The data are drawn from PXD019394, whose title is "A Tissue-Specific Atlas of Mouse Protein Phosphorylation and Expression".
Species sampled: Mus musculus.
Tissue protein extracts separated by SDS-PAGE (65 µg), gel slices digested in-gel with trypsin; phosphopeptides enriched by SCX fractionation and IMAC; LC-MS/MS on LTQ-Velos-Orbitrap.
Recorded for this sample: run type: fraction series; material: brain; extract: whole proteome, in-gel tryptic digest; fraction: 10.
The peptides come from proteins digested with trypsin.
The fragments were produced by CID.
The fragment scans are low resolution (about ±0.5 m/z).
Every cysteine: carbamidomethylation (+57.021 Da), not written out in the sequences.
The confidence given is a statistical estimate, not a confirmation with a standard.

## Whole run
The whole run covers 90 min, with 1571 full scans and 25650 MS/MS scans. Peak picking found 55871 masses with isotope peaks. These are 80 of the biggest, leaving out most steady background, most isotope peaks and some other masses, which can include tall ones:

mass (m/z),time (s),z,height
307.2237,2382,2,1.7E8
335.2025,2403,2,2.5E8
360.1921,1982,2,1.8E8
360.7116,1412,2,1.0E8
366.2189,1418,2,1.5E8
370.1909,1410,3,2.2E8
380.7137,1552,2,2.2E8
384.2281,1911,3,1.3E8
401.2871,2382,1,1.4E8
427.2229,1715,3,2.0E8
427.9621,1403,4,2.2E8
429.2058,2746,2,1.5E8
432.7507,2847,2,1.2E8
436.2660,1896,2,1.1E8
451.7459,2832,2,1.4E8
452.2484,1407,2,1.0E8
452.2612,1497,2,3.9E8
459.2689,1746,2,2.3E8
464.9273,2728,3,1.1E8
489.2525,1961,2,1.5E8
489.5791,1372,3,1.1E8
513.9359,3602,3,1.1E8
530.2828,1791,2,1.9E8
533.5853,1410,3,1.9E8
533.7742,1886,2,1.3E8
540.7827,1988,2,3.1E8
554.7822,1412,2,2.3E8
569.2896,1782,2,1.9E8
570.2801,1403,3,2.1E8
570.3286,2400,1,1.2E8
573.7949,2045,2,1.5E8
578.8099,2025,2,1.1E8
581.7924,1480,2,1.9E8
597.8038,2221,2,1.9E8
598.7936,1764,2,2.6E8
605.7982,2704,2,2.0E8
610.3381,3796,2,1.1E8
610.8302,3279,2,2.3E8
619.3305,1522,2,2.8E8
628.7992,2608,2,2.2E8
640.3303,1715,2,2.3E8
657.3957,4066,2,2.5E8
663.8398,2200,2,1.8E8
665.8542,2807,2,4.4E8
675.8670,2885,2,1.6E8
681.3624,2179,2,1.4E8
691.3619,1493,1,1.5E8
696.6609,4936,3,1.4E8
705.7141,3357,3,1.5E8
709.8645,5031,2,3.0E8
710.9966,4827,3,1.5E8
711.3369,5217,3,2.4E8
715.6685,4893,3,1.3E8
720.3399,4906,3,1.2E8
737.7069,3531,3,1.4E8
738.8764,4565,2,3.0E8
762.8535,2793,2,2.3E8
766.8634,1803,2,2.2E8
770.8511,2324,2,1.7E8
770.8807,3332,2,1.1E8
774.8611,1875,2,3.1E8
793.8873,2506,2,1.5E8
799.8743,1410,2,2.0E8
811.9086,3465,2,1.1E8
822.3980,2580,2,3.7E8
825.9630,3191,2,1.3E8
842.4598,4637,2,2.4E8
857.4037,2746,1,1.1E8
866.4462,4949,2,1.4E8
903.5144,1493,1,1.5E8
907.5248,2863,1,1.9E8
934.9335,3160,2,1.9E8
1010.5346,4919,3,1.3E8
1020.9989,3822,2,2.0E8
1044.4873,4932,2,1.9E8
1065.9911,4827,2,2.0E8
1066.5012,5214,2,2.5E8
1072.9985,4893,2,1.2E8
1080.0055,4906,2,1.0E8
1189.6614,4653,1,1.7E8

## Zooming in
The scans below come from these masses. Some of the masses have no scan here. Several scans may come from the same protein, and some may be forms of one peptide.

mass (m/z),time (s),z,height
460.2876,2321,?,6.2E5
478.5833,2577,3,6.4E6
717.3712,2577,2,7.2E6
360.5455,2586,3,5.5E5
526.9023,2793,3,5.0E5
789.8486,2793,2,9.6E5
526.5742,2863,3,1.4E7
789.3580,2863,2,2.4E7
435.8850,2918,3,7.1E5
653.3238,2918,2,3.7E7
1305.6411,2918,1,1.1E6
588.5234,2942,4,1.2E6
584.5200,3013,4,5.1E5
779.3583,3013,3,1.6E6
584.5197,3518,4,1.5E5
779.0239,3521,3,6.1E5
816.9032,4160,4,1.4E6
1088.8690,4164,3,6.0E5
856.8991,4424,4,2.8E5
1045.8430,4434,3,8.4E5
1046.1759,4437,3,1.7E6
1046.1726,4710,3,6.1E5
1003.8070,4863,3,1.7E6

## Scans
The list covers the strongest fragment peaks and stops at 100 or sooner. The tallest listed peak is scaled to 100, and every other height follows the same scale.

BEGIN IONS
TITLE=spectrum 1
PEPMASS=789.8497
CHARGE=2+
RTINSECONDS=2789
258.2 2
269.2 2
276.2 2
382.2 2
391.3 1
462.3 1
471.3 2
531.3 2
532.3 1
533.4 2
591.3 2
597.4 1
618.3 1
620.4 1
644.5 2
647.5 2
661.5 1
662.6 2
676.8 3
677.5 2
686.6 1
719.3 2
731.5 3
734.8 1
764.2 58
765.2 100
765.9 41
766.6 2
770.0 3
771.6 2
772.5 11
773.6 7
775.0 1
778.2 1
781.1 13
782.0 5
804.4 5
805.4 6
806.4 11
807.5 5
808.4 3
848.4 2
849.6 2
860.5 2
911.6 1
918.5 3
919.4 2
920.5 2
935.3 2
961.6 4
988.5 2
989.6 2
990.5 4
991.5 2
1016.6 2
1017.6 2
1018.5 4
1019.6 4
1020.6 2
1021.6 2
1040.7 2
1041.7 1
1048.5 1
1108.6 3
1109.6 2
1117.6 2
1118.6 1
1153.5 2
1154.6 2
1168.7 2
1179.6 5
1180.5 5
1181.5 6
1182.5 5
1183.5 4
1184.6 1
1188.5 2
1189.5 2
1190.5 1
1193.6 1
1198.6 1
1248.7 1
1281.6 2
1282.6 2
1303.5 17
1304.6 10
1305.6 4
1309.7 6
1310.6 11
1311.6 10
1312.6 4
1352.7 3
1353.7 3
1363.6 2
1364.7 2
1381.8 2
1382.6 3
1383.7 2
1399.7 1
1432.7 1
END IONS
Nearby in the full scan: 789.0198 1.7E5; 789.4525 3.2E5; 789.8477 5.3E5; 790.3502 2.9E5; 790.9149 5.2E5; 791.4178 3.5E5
Hits:
* HMMAFIEQEAN[Deamidated]EK - 0.90
Protein: V-type proton ATPase subunit E 1 (Atp6v1e1, P50518) (or a close relative)
Fragment assignments: 276.2 [y2]; 382.2 [b3-H2O]; 731.5 [b6]; 781.1 [precursor-H2O++]; 848.4 [y7]; 860.5 [b7]; 961.6 [y8]; 1108.6 [y9]; 1109.6 [y9 13C]; 1179.6 [y10]; 1188.5 [b10]; 1189.5 [b10 13C]; 1303.5 [b11]; 1304.6 [b11 13C]; 1310.6 [y11]; 1311.6 [y11 13C]

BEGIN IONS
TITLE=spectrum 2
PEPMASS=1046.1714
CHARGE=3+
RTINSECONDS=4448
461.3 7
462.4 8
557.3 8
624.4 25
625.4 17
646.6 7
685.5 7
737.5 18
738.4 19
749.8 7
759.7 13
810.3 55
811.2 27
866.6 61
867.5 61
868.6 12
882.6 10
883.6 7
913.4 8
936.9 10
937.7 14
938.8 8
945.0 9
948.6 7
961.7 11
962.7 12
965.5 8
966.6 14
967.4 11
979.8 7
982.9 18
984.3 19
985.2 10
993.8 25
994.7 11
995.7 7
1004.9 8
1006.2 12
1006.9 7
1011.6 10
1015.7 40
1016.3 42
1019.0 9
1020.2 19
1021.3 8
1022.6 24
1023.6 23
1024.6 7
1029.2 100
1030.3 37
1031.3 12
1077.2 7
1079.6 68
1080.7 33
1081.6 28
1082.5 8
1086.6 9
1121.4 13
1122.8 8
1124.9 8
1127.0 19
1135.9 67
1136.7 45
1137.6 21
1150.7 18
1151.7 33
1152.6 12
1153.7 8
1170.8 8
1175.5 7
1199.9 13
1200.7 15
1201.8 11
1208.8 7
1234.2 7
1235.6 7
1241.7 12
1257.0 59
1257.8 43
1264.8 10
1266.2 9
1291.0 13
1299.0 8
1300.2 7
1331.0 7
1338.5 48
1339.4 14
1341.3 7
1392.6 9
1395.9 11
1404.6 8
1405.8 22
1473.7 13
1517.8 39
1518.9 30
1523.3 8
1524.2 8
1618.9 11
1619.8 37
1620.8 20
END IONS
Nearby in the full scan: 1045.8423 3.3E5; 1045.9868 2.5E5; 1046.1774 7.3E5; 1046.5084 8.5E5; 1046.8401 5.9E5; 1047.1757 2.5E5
Hits:
* KDVDVQIDQEAYLPEEIAGGVEIYN[Deamidated]GDR - 0.55
Protein: V-type proton ATPase subunit E 1 (Atp6v1e1, P50518), if the peptide is right
Fragment assignments: 462.4 [y4]; 557.3 [b5]; 625.4 [y5]; 685.5 [b6]; 738.4 [y6]; 759.7 [b13++]; 810.3 [y15++]; 966.6 [y8]; 984.3 [y18++]; 993.8 [b17++]; 1020.2 [b18-H2O++]; 1029.2 [b18++]; 1077.2 [b20-H2O++]; 1135.9 [b21++]; 1151.7 [y11]; 1241.7 [b11]; 1257.0 [b23++]; 1264.8 [y12]; 1291.0 [y23++]; 1338.5 [b24++]; 1395.9 [b25++]; 1404.6 [b12]; 1517.8 [b13]; 1518.9 [b13 13C]; 1619.8 [y15]; 1620.8 [y15 13C]

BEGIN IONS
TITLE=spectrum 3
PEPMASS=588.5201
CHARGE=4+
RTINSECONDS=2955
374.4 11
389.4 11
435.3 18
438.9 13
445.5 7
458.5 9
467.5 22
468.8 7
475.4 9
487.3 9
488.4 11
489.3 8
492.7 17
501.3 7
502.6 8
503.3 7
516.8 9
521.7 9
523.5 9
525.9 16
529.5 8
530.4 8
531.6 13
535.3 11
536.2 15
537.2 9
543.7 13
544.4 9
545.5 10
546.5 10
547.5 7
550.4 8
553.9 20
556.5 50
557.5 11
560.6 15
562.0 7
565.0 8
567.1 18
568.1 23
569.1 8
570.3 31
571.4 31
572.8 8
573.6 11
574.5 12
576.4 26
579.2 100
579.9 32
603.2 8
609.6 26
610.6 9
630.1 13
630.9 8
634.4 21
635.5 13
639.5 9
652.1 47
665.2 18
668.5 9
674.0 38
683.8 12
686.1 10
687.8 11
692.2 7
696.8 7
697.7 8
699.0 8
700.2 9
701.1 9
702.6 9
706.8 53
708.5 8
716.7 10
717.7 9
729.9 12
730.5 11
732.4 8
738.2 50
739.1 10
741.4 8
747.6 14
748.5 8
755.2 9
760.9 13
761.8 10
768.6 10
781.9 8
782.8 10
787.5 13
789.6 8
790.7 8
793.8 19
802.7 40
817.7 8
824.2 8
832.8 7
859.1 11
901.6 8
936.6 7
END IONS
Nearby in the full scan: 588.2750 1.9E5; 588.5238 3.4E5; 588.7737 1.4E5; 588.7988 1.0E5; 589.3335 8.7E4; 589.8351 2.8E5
Hits:
* HM[Oxidation]MAFIEQEAN[Deamidated]EKAEEIDAK - 0.30
* HM[Oxidation]MAFIEQ[Deamidated]EANEKAEEIDAK - 0.25
* HMM[Oxidation]AFIEQ[Deamidated]EANEKAEEIDAK - 0.25
* HM[Oxidation]MAFIEQEANEKAEEIDAK as its M+1 isotope - 0.10
Protein: V-type proton ATPase subunit E 1 (Atp6v1e1, P50518) (or a close relative)
Fragment assignments, assuming the first: 487.3 [b4]; 574.5 [y10++]; 674.0 [b17+++ or y12++]; 738.2 [y13++]; 802.7 [y14++]

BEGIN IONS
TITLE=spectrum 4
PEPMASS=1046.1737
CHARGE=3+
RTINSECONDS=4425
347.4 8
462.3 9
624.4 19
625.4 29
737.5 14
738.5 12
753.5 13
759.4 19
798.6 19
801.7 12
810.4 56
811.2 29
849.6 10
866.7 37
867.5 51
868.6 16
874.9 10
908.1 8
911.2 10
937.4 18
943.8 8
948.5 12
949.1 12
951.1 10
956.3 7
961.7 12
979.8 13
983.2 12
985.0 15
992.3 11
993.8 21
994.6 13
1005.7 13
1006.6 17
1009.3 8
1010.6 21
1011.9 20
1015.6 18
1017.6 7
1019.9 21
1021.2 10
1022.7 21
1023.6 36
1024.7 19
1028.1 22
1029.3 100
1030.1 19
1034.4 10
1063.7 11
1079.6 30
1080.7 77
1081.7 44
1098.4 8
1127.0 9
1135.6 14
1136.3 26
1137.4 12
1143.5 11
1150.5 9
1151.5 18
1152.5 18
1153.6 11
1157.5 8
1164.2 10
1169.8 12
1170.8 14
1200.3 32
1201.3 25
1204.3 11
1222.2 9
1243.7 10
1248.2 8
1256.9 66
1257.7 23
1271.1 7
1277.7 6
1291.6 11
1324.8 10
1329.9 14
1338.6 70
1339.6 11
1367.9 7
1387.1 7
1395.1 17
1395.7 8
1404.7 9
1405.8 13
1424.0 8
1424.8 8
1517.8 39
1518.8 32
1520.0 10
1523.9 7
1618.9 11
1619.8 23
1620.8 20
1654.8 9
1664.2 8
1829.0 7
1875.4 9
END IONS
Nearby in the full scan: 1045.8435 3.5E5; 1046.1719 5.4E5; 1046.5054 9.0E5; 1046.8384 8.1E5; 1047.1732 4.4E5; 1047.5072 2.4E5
Hits:
* KDVDVQIDQEAYLPEEIAGGVEIYN[Deamidated]GDR - 0.90
Protein: V-type proton ATPase subunit E 1 (Atp6v1e1, P50518)
Fragment assignments: 347.4 [y3]; 462.3 [y4]; 625.4 [y5]; 759.4 [b13++]; 798.6 [b7]; 810.4 [y15++]; 866.7 [y16++]; 867.5 [y7]; 868.6 [y7 13C]; 948.5 [y17++ or y8-H2O]; 993.8 [b17++]; 1023.6 [y9]; 1024.7 [y9 13C]; 1029.3 [b18++]; 1080.7 [y10]; 1081.7 [y10 13C]; 1135.6 [b21++]; 1151.5 [y11]; 1152.5 [b10-H2O]; 1200.3 [b22++]; 1256.9 [b23++]; 1338.6 [b24++]; 1395.7 [b25++]; 1404.7 [b12]; 1517.8 [b13]; 1518.8 [b13 13C]; 1619.8 [y15]; 1620.8 [y15 13C]

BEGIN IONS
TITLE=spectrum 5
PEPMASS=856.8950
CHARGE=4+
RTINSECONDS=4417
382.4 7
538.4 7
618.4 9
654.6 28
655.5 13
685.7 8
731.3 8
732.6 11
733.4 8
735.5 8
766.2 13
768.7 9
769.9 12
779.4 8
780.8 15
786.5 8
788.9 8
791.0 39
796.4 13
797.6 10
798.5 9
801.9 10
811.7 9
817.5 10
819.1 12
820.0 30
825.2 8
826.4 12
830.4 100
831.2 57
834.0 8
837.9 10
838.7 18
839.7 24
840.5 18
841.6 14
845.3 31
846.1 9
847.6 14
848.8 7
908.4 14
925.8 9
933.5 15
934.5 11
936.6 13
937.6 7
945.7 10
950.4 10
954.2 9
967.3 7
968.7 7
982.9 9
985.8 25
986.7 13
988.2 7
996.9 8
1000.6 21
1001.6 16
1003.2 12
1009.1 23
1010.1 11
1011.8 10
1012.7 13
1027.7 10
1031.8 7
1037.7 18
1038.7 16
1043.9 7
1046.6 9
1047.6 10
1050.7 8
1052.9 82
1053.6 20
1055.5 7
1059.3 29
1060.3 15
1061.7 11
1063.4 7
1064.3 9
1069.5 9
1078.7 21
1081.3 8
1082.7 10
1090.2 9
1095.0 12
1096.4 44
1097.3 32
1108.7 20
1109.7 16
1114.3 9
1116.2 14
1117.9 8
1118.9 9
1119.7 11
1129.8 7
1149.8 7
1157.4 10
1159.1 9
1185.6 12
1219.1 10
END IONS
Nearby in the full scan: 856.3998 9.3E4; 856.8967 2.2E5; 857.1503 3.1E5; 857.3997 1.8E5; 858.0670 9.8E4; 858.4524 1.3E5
Hits:
* HMMAFIEQEAN[Deamidated]EKAEEIDAKAEEEFNIEK - 0.90
Protein: V-type proton ATPase subunit E 1 (Atp6v1e1, P50518) (or a close relative)
Fragment assignments: 731.3 [b6]; 779.4 [y6]; 780.8 [b13++]; 908.4 [y7]; 945.7 [b16++]; 996.9 [y17++]; 1052.9 [y27+++]; 1061.7 [y18++]; 1095.0 [b19++]; 1096.4 [y28+++]; 1108.7 [y9]; 1109.7 [y9 13C]; 1159.1 [b20++]; 1219.1 [y21++]

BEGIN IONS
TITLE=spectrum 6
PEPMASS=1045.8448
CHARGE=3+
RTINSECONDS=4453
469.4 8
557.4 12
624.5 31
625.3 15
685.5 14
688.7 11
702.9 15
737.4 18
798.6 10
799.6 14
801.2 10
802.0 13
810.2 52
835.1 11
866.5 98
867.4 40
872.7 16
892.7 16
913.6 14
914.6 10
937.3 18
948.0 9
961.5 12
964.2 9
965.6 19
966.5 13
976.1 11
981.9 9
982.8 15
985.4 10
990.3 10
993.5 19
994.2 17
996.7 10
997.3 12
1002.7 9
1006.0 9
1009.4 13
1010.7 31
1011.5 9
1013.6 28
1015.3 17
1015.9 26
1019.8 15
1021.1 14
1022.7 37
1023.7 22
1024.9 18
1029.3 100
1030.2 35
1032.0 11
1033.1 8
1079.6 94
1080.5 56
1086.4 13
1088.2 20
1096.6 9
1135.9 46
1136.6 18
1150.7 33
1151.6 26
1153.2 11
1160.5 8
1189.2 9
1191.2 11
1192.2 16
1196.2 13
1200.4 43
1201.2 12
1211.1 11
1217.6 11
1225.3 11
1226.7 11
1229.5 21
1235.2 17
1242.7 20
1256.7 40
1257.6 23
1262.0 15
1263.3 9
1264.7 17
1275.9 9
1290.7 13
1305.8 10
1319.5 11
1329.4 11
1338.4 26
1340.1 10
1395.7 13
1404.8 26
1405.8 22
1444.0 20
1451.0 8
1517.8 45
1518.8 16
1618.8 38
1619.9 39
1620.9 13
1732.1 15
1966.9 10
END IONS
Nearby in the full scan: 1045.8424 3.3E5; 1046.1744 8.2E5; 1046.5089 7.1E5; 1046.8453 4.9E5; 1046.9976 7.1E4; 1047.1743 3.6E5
Relative to scan 4, this peptide measures about 0.99 Da lighter. Shared peaks include scan 4's b13, b17++, b18++, b21++, b22++, b23++, b24++ and y15++.
Hits:
* KDVDVQIDQEAYLPEEIAGGVEIYNGDR - 0.99
Protein: V-type proton ATPase subunit E 1 (Atp6v1e1, P50518)
Fragment assignments: 557.4 [b5]; 624.5 [y5]; 625.3 [y5 13C]; 685.5 [b6]; 702.9 [b12++]; 737.4 [y6]; 798.6 [b7]; 810.2 [y15++]; 866.5 [y7]; 867.4 [y7 13C]; 872.7 [b15++]; 913.6 [b8]; 914.6 [b8 13C]; 937.3 [b16++]; 948.0 [y17++]; 965.6 [y8]; 966.5 [y8 13C]; 993.5 [b17++]; 1022.7 [y9]; 1029.3 [b18++]; 1079.6 [y10]; 1080.5 [y10 13C]; 1086.4 [b20++]; 1135.9 [b21++]; 1150.7 [y11]; 1151.6 [y11 13C]; 1200.4 [b22++]; 1256.7 [b23++]; 1329.4 [b24-H2O++]; 1338.4 [b24++]; 1340.1 [y24++]; 1404.8 [b12]; 1405.8 [b12 13C]; 1517.8 [b13]; 1518.8 [b13 13C]; 1618.8 [y15]; 1619.9 [y15 13C]; 1732.1 [y16]

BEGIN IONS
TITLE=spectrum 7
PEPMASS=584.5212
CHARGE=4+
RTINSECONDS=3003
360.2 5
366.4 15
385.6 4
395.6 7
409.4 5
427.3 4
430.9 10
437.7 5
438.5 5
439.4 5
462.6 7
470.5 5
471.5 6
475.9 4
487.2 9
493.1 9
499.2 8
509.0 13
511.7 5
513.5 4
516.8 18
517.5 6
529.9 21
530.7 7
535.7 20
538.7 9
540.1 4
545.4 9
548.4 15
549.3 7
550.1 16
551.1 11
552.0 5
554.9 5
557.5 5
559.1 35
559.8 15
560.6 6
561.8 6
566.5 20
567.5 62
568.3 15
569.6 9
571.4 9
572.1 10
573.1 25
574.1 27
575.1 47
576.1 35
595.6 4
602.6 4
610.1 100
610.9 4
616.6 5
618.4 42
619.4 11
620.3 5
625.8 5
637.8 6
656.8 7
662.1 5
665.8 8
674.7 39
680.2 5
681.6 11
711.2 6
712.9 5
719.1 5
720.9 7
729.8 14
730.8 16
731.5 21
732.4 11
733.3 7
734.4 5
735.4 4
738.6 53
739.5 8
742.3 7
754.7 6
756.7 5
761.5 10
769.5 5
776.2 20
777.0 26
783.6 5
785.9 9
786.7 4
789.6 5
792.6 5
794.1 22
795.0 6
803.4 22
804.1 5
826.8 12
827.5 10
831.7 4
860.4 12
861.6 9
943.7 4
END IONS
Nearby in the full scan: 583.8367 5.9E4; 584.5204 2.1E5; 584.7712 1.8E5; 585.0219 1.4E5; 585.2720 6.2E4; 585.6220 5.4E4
Hits:
* HMMAFIEQEAN[Deamidated]EKAEEIDAK - 0.80
Protein: V-type proton ATPase subunit E 1 (Atp6v1e1, P50518) (or a close relative), if the peptide is right
Fragment assignments: 366.4 [b6++]; 430.9 [b7++]; 610.1 [y11++]; 618.4 [b5]; 619.4 [b5 13C]; 674.7 [y12++]; 731.5 [b6]; 732.4 [b6 13C]; 738.6 [y13++]; 860.4 [b7]

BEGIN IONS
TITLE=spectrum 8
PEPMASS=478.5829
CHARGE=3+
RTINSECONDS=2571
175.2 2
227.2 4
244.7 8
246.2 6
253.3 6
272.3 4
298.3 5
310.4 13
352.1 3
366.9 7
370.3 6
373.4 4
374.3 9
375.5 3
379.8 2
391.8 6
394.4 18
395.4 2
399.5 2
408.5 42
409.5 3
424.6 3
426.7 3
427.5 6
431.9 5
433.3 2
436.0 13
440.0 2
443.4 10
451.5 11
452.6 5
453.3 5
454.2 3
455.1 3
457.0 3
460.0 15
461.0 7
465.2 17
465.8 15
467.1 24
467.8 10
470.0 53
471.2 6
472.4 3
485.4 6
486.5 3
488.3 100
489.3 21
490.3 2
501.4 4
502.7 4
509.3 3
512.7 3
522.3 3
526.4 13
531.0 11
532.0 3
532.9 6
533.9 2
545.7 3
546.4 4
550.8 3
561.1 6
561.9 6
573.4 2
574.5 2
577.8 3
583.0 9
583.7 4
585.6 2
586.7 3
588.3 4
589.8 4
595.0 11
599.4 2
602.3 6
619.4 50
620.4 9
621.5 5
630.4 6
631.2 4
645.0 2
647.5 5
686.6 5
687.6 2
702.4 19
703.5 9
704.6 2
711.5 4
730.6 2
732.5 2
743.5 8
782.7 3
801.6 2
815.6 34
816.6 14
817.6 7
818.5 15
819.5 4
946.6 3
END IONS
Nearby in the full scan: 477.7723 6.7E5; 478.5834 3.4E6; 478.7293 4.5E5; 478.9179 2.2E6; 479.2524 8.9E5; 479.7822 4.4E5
Hits:
* KIQMSNLMNQAR - 0.99
Protein: V-type proton ATPase subunit E 1 (Atp6v1e1, P50518)
Fragment assignments: 175.2 [y1]; 246.2 [y2]; 310.4 [y5++]; 370.3 [b3]; 374.3 [y3]; 375.5 [y3 13C]; 408.5 [b7++]; 488.3 [y4]; 489.3 [y4 13C]; 501.4 [b4]; 531.0 [b9++]; 595.0 [b10++]; 619.4 [y5]; 620.4 [y5 13C]; 702.4 [b6]; 703.5 [b6 13C]; 732.5 [y6]; 815.6 [b7]; 816.6 [b7 13C]; 946.6 [b8]

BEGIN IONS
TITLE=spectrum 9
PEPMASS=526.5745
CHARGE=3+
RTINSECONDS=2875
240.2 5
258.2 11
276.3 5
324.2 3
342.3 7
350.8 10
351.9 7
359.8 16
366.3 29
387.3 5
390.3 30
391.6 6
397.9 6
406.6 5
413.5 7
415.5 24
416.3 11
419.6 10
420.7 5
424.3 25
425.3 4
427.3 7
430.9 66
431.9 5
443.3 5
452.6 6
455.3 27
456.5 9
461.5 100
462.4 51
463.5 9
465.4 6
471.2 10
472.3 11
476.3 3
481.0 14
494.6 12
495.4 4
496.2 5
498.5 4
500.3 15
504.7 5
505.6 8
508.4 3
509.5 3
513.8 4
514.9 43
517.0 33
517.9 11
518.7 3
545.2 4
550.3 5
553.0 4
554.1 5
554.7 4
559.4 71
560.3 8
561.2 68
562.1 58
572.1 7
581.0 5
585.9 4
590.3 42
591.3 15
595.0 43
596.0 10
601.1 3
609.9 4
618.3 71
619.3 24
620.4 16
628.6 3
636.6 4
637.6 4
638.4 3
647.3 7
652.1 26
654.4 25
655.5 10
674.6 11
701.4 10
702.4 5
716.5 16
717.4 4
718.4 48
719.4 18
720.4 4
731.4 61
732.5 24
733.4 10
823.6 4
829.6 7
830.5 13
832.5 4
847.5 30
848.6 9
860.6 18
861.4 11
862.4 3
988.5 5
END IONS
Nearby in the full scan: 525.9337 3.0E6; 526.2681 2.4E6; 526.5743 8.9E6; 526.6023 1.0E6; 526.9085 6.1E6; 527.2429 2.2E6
Against scan 1, the neutral mass is about 0.98 Da lighter. Shared peaks include scan 1's b6, b7 and y2.
Hits:
* HMMAFIEQEANEK - 0.99
Protein: V-type proton ATPase subunit E 1 (Atp6v1e1, P50518) (or a close relative)
Fragment assignments: 258.2 [y2-H2O]; 276.3 [y2]; 359.8 [y6++]; 366.3 [b6++]; 390.3 [y3]; 424.3 [y7++]; 430.9 [b7++]; 461.5 [y4]; 471.2 [b4]; 481.0 [y8++]; 559.4 [b9++]; 590.3 [y5]; 591.3 [y5 13C]; 595.0 [b10++]; 618.3 [b5]; 619.3 [b5 13C]; 652.1 [b11++]; 716.5 [b12++]; 718.4 [y6]; 719.4 [y6 13C]; 731.4 [b6]; 732.5 [b6 13C]; 847.5 [y7]; 848.6 [y7 13C]; 860.6 [b7]; 861.4 [b7 13C]; 988.5 [b8]

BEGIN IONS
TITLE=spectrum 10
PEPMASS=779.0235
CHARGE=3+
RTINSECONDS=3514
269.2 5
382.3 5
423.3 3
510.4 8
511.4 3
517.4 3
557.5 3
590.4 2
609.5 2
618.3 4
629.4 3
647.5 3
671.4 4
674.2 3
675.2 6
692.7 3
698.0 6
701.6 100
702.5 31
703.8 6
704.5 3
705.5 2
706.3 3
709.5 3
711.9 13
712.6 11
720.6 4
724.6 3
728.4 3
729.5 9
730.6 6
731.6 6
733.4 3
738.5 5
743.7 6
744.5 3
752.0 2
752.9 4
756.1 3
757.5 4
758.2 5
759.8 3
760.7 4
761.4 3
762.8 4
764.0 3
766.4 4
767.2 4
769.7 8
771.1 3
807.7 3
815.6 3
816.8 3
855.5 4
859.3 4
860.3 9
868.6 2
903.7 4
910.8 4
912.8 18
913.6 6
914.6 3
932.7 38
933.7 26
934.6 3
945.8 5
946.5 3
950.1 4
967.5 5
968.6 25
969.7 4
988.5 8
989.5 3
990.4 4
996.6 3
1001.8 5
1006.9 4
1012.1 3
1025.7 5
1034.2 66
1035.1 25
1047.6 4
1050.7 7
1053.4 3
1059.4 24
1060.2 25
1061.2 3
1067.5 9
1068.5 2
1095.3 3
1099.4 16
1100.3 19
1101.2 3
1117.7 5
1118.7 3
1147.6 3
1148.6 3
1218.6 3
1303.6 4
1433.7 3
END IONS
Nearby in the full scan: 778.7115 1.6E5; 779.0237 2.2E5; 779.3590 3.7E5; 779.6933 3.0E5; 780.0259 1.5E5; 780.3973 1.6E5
Relative to scan 9, the neutral mass is about 757.35 Da heavier. Recurring here: that scan's b5, b7 and b8. Moved by the same mass, divided by the ion's charge: scan 9's y3 to 1147.6 (y10 here), y4 to 1218.6 (y11 here), y6++ to 738.5 (y13++ here).
Hits:
* HMMAFIEQEAN[Deamidated]EKAEEIDAK - 0.95
Protein: V-type proton ATPase subunit E 1 (Atp6v1e1, P50518) (or a close relative)
Fragment assignments: 269.2 [b2]; 618.3 [b5]; 704.5 [y6]; 729.5 [y13-H2O++]; 738.5 [y13++]; 860.3 [b7]; 932.7 [y16++]; 968.6 [y17++]; 988.5 [b8]; 989.5 [b8 13C]; 1034.2 [y18++]; 1059.4 [b18++]; 1099.4 [b9-H2O or y19++]; 1147.6 [y10]; 1218.6 [y11]; 1303.6 [b11]

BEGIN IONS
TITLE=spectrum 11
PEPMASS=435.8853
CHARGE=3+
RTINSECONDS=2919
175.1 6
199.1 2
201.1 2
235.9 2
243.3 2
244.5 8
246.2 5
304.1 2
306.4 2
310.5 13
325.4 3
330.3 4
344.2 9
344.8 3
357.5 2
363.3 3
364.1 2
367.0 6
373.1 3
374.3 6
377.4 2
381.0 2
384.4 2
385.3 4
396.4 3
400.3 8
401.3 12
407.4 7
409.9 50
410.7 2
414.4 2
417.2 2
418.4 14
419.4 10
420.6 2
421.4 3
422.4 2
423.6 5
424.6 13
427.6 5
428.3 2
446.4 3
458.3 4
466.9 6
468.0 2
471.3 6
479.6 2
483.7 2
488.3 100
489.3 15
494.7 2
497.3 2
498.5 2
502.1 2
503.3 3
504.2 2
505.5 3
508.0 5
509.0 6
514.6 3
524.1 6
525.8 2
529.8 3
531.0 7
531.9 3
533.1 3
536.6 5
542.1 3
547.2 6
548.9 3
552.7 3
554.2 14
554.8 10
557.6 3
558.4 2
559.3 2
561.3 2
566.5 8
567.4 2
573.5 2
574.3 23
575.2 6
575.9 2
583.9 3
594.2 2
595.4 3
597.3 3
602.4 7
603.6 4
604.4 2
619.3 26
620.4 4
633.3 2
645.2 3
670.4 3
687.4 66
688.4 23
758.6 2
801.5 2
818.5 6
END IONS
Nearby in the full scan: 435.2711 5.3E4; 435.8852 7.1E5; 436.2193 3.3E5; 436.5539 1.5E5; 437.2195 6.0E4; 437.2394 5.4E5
Relative to scan 8, the neutral mass is about 128.09 Da lighter. Recurring here: scan 8's y1, y2, y3, y4, y5 and y5++. Moved by the same mass, divided by the ion's charge: that scan's b4 to 373.1 (b3 here), b6 to 574.3 (b5 here), b7 to 687.4 (b6 here), b7++ to 344.2 (b6++ here), b8 to 818.5 (b7 here).
Hits:
* IQMSNLMNQAR - 0.99
Protein: V-type proton ATPase subunit E 1 (Atp6v1e1, P50518)
Fragment assignments: 175.1 [y1]; 246.2 [y2]; 310.5 [y5++]; 344.2 [b6++]; 373.1 [b3]; 374.3 [y3]; 409.9 [b7++]; 488.3 [y4]; 489.3 [y4 13C]; 574.3 [b5]; 575.2 [b5 13C]; 619.3 [y5]; 620.4 [y5 13C]; 687.4 [b6]; 688.4 [b6 13C]; 818.5 [b7]

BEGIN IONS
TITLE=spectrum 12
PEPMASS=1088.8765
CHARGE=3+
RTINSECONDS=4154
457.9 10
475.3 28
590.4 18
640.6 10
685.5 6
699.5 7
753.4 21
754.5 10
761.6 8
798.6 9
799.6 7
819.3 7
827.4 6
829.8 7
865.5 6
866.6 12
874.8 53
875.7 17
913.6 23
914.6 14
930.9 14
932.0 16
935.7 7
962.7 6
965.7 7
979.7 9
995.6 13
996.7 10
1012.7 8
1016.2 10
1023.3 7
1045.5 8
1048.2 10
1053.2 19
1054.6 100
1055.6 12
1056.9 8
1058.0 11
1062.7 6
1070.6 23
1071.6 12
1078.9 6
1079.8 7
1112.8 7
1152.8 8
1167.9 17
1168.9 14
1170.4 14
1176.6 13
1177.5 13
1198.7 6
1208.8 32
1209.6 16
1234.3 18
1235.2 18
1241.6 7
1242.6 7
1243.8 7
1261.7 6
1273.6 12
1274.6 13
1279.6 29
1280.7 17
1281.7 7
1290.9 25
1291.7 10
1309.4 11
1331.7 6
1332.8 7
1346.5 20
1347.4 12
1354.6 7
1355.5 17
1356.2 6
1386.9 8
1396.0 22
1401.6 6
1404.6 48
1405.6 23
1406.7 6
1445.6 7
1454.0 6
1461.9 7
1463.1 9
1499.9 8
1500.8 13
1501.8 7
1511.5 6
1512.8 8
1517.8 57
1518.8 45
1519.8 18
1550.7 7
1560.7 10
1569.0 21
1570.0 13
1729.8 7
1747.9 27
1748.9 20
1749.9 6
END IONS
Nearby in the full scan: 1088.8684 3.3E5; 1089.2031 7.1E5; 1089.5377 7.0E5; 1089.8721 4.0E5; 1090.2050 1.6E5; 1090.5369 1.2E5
Compared with scan 4, this peptide measures about 128.11 Da heavier. The peaks in common include that scan's b7 and b13. Shifted by that mass: that scan's y3 to 475.3 (y4 here), y4 to 590.4 (y5 here), y5 to 753.4 (y6 here), y7 to 995.6 (y8 here), y10 to 1208.8 (y11 here).
Hits:
* KDVDVQIDQEAYLPEEIAGGVEIYN[Deamidated]GDRK - 0.98
Protein: V-type proton ATPase subunit E 1 (Atp6v1e1, P50518)
Fragment assignments: 475.3 [y4]; 590.4 [y5]; 640.6 [y12++]; 685.5 [b6]; 753.4 [y6]; 754.5 [y6 13C]; 761.6 [y14++]; 798.6 [b7]; 865.5 [y16-H2O++]; 866.6 [y7]; 874.8 [y16++]; 913.6 [b8]; 914.6 [b8 13C]; 995.6 [y8]; 996.7 [y8 13C]; 1012.7 [y18++]; 1048.2 [y19++]; 1112.8 [y20++]; 1176.6 [y21++]; 1208.8 [y11]; 1209.6 [y11 13C]; 1234.3 [y22++]; 1241.6 [b11]; 1261.7 [y12-H2O]; 1279.6 [y12]; 1280.7 [y12 13C]; 1290.9 [y23++]; 1354.6 [y24++]; 1386.9 [b25-H2O++]; 1404.6 [y25++ or b12]; 1461.9 [y26++]; 1499.9 [b13-H2O]; 1500.8 [b13-NH3]; 1501.8 [b13-NH3 13C]; 1511.5 [y27++]; 1517.8 [b13]; 1518.8 [b13 13C]; 1569.0 [y28++]; 1747.9 [y16]; 1748.9 [y16 13C]

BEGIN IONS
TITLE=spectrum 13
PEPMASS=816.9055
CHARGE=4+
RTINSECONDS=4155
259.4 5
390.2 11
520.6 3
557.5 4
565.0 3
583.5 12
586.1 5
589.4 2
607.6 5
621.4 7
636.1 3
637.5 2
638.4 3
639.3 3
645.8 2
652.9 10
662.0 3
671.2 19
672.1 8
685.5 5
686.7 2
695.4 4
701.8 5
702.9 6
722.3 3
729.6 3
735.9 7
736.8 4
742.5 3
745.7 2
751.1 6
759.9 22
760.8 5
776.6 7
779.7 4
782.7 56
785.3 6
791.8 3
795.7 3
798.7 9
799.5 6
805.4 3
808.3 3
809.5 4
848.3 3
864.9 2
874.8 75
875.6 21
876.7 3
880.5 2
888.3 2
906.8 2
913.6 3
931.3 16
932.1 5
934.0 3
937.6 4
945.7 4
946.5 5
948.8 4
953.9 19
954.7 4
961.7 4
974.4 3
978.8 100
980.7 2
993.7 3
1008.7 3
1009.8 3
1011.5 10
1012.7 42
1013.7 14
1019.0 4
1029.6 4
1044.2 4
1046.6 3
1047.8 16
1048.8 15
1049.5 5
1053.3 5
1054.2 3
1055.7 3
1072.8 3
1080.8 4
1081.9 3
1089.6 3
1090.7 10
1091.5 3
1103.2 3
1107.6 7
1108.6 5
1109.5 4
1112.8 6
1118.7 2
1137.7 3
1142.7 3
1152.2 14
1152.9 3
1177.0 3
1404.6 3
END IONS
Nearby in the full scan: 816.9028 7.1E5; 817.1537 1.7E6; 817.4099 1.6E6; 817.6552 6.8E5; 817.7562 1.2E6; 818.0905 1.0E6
Hits: no confident match

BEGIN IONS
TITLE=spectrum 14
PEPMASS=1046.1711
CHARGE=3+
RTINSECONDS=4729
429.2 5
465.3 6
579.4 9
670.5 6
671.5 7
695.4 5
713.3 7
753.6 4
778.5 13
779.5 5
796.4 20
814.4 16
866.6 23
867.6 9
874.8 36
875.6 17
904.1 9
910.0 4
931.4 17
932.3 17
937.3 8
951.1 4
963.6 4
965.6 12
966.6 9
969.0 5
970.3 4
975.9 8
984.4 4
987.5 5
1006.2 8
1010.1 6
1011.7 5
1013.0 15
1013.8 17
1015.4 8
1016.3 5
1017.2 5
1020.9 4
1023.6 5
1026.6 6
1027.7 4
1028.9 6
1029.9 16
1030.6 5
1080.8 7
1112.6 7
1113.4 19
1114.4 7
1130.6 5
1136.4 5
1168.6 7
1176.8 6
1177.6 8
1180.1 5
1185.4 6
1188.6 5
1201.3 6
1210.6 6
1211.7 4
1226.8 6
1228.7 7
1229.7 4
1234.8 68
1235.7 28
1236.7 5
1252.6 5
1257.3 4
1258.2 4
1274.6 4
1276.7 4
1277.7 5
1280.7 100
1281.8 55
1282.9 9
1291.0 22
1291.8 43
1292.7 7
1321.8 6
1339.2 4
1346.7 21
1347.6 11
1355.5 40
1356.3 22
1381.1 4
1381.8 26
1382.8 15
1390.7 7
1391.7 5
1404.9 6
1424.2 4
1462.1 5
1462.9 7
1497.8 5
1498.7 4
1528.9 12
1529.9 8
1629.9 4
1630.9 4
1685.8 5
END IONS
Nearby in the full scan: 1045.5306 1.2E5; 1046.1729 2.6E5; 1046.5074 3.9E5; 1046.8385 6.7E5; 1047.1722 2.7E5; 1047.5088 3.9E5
Hits:
* DVDVQIDQEAYLPEEIAGGVEIYN[Deamidated]GDRK - 0.40
Protein: V-type proton ATPase subunit E 1 (Atp6v1e1, P50518), if the peptide is right
Fragment assignments: 429.2 [b4]; 670.5 [b6]; 866.6 [y7]; 867.6 [y7 13C]; 874.8 [y16++]; 931.4 [y17++]; 1013.0 [y18++ or b19-H2O++]; 1112.6 [y20++]; 1113.4 [b10]; 1114.4 [b10 13C]; 1276.7 [b11]; 1291.0 [y23++]

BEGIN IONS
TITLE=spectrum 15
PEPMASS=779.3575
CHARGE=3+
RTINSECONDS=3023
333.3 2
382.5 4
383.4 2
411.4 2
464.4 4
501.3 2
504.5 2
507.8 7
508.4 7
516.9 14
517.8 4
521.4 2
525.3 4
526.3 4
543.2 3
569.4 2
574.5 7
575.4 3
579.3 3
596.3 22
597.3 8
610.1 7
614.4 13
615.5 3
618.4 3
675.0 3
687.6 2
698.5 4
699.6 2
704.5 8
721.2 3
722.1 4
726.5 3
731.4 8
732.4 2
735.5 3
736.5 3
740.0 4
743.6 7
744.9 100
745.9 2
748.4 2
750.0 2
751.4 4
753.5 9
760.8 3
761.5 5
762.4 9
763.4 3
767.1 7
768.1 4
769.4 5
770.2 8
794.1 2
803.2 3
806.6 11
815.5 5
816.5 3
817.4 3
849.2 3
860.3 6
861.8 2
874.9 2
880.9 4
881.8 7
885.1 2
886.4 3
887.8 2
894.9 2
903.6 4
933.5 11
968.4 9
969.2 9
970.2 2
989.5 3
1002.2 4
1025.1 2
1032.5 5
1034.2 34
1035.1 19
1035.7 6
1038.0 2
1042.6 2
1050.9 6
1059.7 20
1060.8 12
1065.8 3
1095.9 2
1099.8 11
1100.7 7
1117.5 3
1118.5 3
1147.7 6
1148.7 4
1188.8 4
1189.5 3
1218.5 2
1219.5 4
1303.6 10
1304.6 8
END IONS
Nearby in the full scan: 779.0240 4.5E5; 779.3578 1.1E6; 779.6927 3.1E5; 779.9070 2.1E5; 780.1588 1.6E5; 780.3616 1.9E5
Hits:
* HMMAFIEQEAN[Deamidated]EKAEEIDAK as its M+1 isotope - 0.75
* HMMAFIEQ[Deamidated]EAN[Deamidated]EKAEEIDAK - 0.15
Protein: V-type proton ATPase subunit E 1 (Atp6v1e1, P50518) (or a close relative)
Fragment assignments, assuming the first: 333.3 [y3]; 516.9 [y9++]; 618.4 [b5]; 731.4 [b6]; 732.4 [b6 13C]; 860.3 [b7]; 903.6 [y8]; 968.4 [y17++]; 1032.5 [y9]; 1034.2 [y18++]; 1059.7 [b18++]; 1099.8 [y19++]; 1117.5 [b9]; 1147.7 [y10]; 1148.7 [y10 13C]; 1303.6 [b11]; 1304.6 [b11 13C]

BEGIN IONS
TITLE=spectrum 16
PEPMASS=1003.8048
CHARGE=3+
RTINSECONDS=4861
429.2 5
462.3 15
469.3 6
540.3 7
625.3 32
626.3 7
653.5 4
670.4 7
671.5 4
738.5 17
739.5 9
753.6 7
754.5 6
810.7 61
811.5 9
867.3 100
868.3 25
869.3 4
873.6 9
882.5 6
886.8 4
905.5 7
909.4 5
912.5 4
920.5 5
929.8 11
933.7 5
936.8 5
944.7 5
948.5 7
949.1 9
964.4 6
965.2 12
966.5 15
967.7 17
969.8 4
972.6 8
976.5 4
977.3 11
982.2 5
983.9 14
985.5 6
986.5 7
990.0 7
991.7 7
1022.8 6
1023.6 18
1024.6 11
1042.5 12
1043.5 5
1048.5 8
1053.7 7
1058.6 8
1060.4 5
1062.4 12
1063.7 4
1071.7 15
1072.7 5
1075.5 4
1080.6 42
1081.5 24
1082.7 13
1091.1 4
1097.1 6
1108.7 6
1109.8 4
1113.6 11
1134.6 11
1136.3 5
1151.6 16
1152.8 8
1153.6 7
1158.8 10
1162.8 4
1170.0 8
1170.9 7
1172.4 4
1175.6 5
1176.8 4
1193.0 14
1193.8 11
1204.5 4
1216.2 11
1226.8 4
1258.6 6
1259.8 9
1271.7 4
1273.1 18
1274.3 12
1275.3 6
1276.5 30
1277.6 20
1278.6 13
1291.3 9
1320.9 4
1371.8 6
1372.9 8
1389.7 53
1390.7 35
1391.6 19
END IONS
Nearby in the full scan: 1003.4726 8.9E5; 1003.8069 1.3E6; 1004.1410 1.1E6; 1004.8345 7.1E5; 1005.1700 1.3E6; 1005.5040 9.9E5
Hits:
* DVDVQIDQEAYLPEEIAGGVEIYN[Deamidated]GDR as its M+1 isotope - 0.90
Protein: V-type proton ATPase subunit E 1 (Atp6v1e1, P50518)
Fragment assignments: 429.2 [b4]; 462.3 [y4]; 540.3 [b5-NH3]; 625.3 [y5]; 626.3 [y5 13C]; 670.4 [b6]; 738.5 [y6]; 739.5 [y6 13C]; 810.7 [y15++]; 867.3 [y7 or y16++]; 929.8 [b16++]; 965.2 [b17++]; 966.5 [y8]; 1023.6 [y9]; 1024.6 [y9 13C]; 1042.5 [b9]; 1043.5 [b9 13C]; 1048.5 [y19++]; 1071.7 [b20++]; 1080.6 [y10]; 1081.5 [y10 13C]; 1113.6 [b10]; 1134.6 [y11-NH3]; 1151.6 [y11]; 1152.8 [y11 13C]; 1193.0 [b22++]; 1226.8 [y22++]; 1258.6 [b11-H2O]; 1276.5 [b11]; 1277.6 [b11 13C]; 1389.7 [b12]; 1390.7 [b12 13C]

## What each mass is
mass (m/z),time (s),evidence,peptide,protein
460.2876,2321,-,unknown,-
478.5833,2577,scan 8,KIQMSNLMNQAR,Atp6v1e1
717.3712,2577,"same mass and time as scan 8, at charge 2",KIQMSNLMNQAR,Atp6v1e1
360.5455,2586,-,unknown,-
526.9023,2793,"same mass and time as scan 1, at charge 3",HMMAFIEQEAN[Deamidated]EK,Atp6v1e1 (or a close relative)
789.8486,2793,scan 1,HMMAFIEQEAN[Deamidated]EK,Atp6v1e1 (or a close relative)
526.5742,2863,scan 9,HMMAFIEQEANEK,Atp6v1e1 (or a close relative)
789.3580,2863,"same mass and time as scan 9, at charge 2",HMMAFIEQEANEK,Atp6v1e1 (or a close relative)
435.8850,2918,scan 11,IQMSNLMNQAR,Atp6v1e1
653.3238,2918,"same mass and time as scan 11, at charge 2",IQMSNLMNQAR,Atp6v1e1
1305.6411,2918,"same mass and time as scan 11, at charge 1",IQMSNLMNQAR,Atp6v1e1
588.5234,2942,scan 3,HM[Oxidation]MAFIEQEAN[Deamidated]EKAEEIDAK (modification uncertain),Atp6v1e1 (or a close relative)
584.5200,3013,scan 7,HMMAFIEQEAN[Deamidated]EKAEEIDAK (uncertain),"Atp6v1e1 (or a close relative), if the peptide is right"
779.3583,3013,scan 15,HMMAFIEQEAN[Deamidated]EKAEEIDAK as its M+1 isotope (uncertain),Atp6v1e1 (or a close relative)
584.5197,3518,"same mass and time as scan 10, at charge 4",HMMAFIEQEAN[Deamidated]EKAEEIDAK,Atp6v1e1 (or a close relative)
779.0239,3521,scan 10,HMMAFIEQEAN[Deamidated]EKAEEIDAK,Atp6v1e1 (or a close relative)
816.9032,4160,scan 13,unknown,-
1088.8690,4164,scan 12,KDVDVQIDQEAYLPEEIAGGVEIYN[Deamidated]GDRK,Atp6v1e1
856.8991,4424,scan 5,HMMAFIEQEAN[Deamidated]EKAEEIDAKAEEEFNIEK,Atp6v1e1 (or a close relative)
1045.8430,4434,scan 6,KDVDVQIDQEAYLPEEIAGGVEIYNGDR,Atp6v1e1
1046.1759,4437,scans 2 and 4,KDVDVQIDQEAYLPEEIAGGVEIYN[Deamidated]GDR,Atp6v1e1
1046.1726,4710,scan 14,DVDVQIDQEAYLPEEIAGGVEIYN[Deamidated]GDRK (only a guess),"Atp6v1e1, if the peptide is right"
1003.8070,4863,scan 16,DVDVQIDQEAYLPEEIAGGVEIYN[Deamidated]GDR as its M+1 isotope,Atp6v1e1

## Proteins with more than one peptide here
- Scans 1, 3, 4, 5, 6, 8, 9, 10, 11, 12, 15 and 16: 8 peptides of V-type proton ATPase subunit E 1 (Atp6v1e1, P50518). These scans cover residues 14-42, 69-80 and 161-189 of its 226 residues. 3 of the peptides could also come from a close relative. Scans 2, 7 and 14 may belong here too.